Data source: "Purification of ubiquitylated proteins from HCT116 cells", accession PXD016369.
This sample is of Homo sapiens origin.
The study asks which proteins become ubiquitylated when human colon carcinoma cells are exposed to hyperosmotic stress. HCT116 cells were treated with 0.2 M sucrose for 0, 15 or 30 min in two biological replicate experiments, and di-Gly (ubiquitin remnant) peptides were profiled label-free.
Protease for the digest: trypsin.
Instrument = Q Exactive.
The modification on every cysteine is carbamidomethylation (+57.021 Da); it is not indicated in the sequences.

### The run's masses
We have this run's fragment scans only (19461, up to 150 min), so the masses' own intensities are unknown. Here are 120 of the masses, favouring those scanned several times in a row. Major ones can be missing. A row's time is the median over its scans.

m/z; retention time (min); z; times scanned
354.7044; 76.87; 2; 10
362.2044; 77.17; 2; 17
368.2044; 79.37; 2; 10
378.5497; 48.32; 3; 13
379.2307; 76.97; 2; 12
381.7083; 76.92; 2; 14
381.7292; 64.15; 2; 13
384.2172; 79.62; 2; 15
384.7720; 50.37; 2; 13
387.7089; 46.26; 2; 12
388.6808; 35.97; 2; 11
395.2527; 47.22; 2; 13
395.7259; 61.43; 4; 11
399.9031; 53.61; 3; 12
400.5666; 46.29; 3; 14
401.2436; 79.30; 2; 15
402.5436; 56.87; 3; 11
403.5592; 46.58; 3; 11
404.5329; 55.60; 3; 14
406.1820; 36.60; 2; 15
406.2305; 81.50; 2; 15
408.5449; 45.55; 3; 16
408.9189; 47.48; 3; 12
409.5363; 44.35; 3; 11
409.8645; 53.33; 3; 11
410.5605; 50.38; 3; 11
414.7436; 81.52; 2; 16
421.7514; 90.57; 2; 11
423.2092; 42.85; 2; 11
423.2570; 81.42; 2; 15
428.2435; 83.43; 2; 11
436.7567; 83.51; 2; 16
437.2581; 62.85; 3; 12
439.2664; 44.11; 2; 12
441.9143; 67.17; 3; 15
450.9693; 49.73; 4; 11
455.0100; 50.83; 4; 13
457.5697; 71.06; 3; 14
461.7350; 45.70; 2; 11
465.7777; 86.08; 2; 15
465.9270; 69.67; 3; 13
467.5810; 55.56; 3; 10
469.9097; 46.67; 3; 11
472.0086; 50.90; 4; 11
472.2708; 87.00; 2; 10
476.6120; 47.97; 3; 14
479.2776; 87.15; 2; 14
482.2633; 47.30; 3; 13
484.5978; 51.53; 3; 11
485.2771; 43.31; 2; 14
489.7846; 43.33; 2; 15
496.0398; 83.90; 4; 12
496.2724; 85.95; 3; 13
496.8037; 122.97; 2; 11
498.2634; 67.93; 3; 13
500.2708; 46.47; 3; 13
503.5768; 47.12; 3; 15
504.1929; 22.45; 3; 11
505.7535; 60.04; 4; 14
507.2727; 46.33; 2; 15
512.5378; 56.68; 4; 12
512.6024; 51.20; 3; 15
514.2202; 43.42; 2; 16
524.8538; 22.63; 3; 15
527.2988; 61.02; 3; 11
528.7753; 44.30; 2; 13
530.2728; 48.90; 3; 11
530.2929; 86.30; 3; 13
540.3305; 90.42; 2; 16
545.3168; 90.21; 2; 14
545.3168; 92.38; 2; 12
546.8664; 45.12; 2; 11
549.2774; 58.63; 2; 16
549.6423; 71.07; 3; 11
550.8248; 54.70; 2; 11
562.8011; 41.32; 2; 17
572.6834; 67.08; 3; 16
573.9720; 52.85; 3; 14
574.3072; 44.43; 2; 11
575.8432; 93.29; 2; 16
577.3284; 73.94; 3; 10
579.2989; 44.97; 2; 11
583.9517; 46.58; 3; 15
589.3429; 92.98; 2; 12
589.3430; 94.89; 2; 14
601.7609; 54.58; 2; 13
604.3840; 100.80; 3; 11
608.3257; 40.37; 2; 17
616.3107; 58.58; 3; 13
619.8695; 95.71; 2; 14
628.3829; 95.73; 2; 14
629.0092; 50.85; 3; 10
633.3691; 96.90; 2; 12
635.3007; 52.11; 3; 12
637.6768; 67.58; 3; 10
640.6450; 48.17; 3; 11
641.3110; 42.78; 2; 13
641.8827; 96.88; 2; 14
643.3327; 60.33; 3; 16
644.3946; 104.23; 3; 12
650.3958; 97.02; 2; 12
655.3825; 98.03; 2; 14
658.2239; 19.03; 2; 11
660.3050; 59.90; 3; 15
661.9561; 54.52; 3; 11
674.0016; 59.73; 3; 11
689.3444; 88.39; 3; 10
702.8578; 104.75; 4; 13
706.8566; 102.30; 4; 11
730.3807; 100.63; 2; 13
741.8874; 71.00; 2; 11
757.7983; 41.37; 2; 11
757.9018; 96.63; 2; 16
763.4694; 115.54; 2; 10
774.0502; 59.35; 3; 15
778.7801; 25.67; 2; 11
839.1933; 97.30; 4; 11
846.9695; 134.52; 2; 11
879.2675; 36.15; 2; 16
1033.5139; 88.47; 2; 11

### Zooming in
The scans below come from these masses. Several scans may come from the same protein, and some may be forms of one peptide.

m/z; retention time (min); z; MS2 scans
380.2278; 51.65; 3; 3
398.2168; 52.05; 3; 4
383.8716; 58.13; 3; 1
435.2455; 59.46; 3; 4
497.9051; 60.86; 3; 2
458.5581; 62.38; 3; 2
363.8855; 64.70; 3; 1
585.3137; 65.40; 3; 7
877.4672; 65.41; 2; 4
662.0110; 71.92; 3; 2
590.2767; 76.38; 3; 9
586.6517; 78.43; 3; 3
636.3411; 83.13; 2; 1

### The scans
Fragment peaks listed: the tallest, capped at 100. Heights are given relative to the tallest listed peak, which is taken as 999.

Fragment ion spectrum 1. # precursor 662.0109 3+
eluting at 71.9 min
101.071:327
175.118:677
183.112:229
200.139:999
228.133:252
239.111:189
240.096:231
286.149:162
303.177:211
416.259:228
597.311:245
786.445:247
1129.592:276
Likeliest peptide: NLQQELETQNQK(+114.04)LQR
ID confidence: 0.90
Marked peaks:
200.139	a2
175.118	y1
101.071	imm. Q
1129.592	y8
228.133	b2
786.445	y5
416.259	y3
303.177	y2
286.149	y2-NH3

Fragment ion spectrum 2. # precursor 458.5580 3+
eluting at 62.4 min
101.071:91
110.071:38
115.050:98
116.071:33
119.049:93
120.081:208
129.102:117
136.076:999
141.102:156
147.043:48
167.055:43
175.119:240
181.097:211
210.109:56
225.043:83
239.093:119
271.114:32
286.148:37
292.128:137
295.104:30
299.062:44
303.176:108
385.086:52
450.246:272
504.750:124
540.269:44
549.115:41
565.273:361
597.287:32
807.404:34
Likeliest peptide: YQQFK(+114.04)DFQR
ID confidence: 0.99
Marked peaks:
136.076	imm. Y
565.273	y4
450.246	y3
175.119	y1
120.081	imm. F
292.128	b2
303.176	y2
101.071	imm. Q
286.148	y2-NH3
807.404	y5
597.287	y8-NH3^2

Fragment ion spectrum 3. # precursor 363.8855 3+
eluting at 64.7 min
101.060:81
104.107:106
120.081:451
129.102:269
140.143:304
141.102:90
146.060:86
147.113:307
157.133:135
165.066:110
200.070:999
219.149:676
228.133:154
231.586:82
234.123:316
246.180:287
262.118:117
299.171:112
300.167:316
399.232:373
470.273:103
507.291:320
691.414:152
Likeliest peptide: K(+114.04)GVAINFVK
ID confidence: 0.99
Marked peaks:
120.081	imm. F
399.232	b3
507.291	y4
300.167	b2
147.113	y1
246.180	y2
129.102	y1-H2O
228.133	int. GVA
691.414	y6
299.171	int. AIN
470.273	b4

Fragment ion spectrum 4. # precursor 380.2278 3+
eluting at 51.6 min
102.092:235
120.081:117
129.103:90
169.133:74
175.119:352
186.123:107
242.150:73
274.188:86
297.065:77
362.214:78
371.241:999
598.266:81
Likeliest peptide: LQK(+114.04)GNLPVR
ID confidence: 0.99
Marked peaks:
371.241	y3
175.119	y1
186.123	y3^2
274.188	y2
242.150	b2

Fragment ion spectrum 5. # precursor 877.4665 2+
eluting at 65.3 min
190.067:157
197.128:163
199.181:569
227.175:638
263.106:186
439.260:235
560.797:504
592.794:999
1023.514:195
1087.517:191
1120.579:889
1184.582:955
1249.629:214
Likeliest peptide: ILLTEPPM(+15.99)NPTK(+114.04)NR
ID confidence: 0.60
Marked peaks:
592.794	y9^2
1184.582	y9
1120.579	y9-CH4SO
227.175	b2
199.181	a2
560.797	y9-CH4SO^2
1249.629	y10-CH4SO
1087.517	y8

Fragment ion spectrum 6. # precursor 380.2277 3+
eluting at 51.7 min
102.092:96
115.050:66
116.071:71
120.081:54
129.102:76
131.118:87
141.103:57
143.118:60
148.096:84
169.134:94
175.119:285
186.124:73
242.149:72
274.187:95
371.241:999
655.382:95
The same precursor as scan 4 and at about the same time. Shared peaks include scan 4's b2, y1, y2, y3 and y3^2.
Likeliest peptide: LQK(+114.04)GNLPVR
ID confidence: 0.99
Marked peaks:
371.241	y3
175.119	y1
655.382	y6
274.187	y2
186.124	y3^2
242.149	b2

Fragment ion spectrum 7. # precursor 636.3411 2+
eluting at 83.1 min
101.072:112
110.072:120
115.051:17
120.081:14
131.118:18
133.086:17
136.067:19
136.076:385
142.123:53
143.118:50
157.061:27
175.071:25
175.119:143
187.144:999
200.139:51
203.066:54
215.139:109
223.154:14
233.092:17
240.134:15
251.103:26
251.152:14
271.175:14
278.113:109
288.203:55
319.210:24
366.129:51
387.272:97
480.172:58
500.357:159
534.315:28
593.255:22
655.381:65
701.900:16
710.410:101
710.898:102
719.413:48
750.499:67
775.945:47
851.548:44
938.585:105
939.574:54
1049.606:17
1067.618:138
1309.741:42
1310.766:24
Likeliest peptide: no reliable match

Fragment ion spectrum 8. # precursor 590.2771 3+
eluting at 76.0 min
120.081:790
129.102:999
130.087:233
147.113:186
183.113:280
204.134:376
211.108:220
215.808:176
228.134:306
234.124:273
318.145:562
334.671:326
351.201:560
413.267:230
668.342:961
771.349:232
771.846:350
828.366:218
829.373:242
Likeliest peptide: unassigned

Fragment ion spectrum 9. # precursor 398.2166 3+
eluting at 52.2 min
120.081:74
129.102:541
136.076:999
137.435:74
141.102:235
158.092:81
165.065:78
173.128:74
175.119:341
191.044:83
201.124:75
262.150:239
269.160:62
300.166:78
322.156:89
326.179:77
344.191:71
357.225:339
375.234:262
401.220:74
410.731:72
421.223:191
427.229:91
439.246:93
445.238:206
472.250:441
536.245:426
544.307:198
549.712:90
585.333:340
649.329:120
Likeliest peptide: K(+114.04)TTVLDVM(+15.99)R
ID confidence: 0.99
Marked peaks:
472.250	y4-CH4SO
536.245	y4
175.119	y1
585.333	y5-CH4SO
357.225	y3-CH4SO
445.238	b3
544.307	b4
421.223	y3
649.329	y5
427.229	b3-H2O
322.156	y2
158.092	y1-NH3
326.179	b2-H2O
344.191	b2

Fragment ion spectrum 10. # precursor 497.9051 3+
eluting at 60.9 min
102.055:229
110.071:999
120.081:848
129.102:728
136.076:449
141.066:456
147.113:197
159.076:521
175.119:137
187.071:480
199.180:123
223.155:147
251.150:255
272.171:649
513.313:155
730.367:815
Likeliest peptide: GEEGFK(+114.04)GCLQPR
ID confidence: 0.90
Marked peaks:
120.081	imm. F
730.367	y6
272.171	y2
159.076	a2
187.071	b2
102.055	imm. E
513.313	y4
175.119	y1

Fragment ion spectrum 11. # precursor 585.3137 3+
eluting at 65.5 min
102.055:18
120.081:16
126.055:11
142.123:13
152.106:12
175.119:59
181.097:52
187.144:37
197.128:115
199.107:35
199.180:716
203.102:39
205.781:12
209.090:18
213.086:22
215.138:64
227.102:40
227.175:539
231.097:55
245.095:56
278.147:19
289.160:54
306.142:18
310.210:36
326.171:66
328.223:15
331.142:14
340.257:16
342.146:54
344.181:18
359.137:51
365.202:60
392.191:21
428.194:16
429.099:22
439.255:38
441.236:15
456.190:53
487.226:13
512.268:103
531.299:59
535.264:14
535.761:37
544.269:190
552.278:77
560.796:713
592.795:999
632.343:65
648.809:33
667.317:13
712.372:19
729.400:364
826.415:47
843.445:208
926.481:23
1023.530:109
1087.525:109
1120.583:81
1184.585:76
Likeliest peptide: ILLTEPPM(+15.99)NPTK(+114.04)NR
ID confidence: 0.99
Marked peaks:
592.795	y9^2
199.180	a2
560.796	y9-CH4SO^2
227.175	b2
729.400	y5
843.445	y6
544.269	y8^2
197.128	int. LT-H2O
1087.525	y8
1023.530	y8-CH4SO
512.268	y8-CH4SO^2
1120.583	y9-CH4SO
1184.585	y9
326.171	int. LTE-H2O
632.343	y4
215.138	int. LT
365.202	y5^2
531.299	y3
175.119	y1
245.095	int. PM(+15.99)
231.097	int. TE
289.160	y2
342.146	int. PPM(+15.99)
456.190	int. PPM(+15.99)N
181.097	int. PT-H2O
359.137	int. PM(+15.99)N
826.415	y6-NH3
227.102	int. EP
203.102	int. TE-CO
535.761	y8-NH3^2
187.144	int. LT-CO
310.210	int. LLT-H2O
199.107	int. PT
648.809	y10-NH3^2
926.481	y7-CH4SO
213.086	int. TE-H2O
712.372	y5-NH3
344.181	int. LTE
209.090	int. EP-H2O
102.055	imm. E
340.257	b3
441.236	int. LTEP
328.223	int. LLT
535.264	y8-H2O^2
487.226	y7-NH3^2

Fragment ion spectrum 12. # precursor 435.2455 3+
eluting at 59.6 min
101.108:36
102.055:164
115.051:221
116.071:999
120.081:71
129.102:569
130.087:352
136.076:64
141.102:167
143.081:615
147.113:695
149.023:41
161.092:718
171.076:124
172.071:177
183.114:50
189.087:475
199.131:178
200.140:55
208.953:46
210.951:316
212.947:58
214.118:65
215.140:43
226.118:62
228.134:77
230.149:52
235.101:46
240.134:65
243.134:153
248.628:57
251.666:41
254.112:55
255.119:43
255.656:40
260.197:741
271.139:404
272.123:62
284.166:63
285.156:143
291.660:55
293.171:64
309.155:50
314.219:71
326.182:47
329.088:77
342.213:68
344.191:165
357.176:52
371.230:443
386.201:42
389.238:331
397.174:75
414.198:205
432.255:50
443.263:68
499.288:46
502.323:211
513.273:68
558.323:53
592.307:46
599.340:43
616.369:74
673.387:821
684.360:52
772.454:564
Likeliest peptide: STTK(+114.04)VGNIEIK
ID confidence: 0.99
Marked peaks:
673.387	y6
260.197	y2
161.092	a2
147.113	y1
129.102	y1-H2O
772.454	y7
189.087	b2
371.230	y3-H2O
271.139	int. VGN
130.087	y1-NH3
389.238	y3
502.323	y4
414.198	int. GNIE
172.071	int. GN
344.191	int. TK(+114.04)
102.055	imm. E
243.134	int. IE
285.156	int. GNI
171.076	b2-H2O
228.134	int. NI
616.369	y5
314.219	int. K(+114.04)V-CO
342.213	int. K(+114.04)V
443.263	int. TK(+114.04)V
272.123	b3-H2O
200.140	int. NI-CO
558.323	y9^2
357.176	int. NIE
326.182	int. TK(+114.04)-H2O
499.288	y8-NH3^2
599.340	y5-NH3
215.140	int. IE-CO
251.666	y4^2
101.108	imm. K

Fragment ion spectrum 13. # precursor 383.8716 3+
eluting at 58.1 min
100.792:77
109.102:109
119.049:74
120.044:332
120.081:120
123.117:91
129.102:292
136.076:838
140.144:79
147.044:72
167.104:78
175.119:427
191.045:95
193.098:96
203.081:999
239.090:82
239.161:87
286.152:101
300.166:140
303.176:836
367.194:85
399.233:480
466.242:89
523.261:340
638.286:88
Likeliest peptide: K(+114.04)GVLDGYGAR
ID confidence: 0.99
Marked peaks:
136.076	imm. Y
303.176	y3
399.233	b3
175.119	y1
523.261	y5
300.166	b2
286.152	y3-NH3
466.242	y4
638.286	y6

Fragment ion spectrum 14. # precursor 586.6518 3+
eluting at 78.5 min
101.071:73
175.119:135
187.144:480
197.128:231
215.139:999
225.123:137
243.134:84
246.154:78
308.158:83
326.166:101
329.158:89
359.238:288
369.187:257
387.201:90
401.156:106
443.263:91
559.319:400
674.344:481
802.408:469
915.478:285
Likeliest peptide: ELTIGSK(+114.04)LQDAEIAR
ID confidence: 0.99
Marked peaks:
215.139	a2
674.344	y6
802.408	y7
559.319	y5
359.238	y3
915.478	y8
369.187	int. GSK(+114.04)-H2O
225.123	b2-H2O
175.119	y1
326.166	b3-H2O
443.263	int. SK(+114.04)L
387.201	int. GSK(+114.04)
329.158	y6-NH3^2
243.134	b2
246.154	y2
101.071	imm. Q

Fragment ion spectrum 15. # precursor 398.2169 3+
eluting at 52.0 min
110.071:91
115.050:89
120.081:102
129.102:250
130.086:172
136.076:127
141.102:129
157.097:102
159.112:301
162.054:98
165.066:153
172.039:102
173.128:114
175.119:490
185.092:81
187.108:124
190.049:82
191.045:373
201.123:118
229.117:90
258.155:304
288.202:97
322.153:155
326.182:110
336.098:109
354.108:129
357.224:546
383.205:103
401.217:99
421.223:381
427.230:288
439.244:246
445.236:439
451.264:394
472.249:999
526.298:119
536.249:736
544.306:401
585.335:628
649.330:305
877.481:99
The same precursor as scan 9 and at about the same time. The peaks in common include that scan's b3, b4, y1, y2, y3, y4 and y5.
Likeliest peptide: K(+114.04)TTVLDVM(+15.99)R
ID confidence: 0.99
Marked peaks:
472.249	y4-CH4SO
536.249	y4
585.335	y5-CH4SO
357.224	y3-CH4SO
175.119	y1
445.236	b3
544.306	b4
421.223	y3
649.330	y5
258.155	y2-CH4SO
427.230	b3-H2O
322.153	y2
526.298	b4-H2O
326.182	b2-H2O

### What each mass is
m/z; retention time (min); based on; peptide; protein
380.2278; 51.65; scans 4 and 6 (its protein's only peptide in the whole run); LQK(+114.04)GNLPVR; DUSP6 (rests on one peptide)
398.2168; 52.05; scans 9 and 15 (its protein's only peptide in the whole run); K(+114.04)TTVLDVM(+15.99)R; TUBG2 (or a close relative) (rests on one peptide)
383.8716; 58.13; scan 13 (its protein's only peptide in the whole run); K(+114.04)GVLDGYGAR; NFX1 (rests on one peptide)
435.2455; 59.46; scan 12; STTK(+114.04)VGNIEIK; ACTR2
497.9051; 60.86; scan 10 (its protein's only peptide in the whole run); GEEGFK(+114.04)GCLQPR; PHRF1 (rests on one peptide)
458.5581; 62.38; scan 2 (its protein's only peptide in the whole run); YQQFK(+114.04)DFQR; DDX39A (or a close relative) (rests on one peptide)
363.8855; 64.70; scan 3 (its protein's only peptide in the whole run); K(+114.04)GVAINFVK; EIF4A3 (rests on one peptide)
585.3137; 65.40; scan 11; ILLTEPPM(+15.99)NPTK(+114.04)NR; ACTR2
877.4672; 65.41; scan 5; ILLTEPPM(+15.99)NPTK(+114.04)NR (uncertain); ACTR2, if the peptide is right
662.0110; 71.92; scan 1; NLQQELETQNQK(+114.04)LQR; KIF23
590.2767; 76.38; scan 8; unknown; -
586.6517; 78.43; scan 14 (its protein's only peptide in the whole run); ELTIGSK(+114.04)LQDAEIAR; S100A6 (rests on one peptide)
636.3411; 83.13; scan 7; unknown; -

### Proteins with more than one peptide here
- Scans 11 and 12: 2 peptides of Actin-related protein 2 (ACTR2, P61160). These scans cover residues 43-53 and 107-120 of its 394 residues. Scan 5 may belong here too.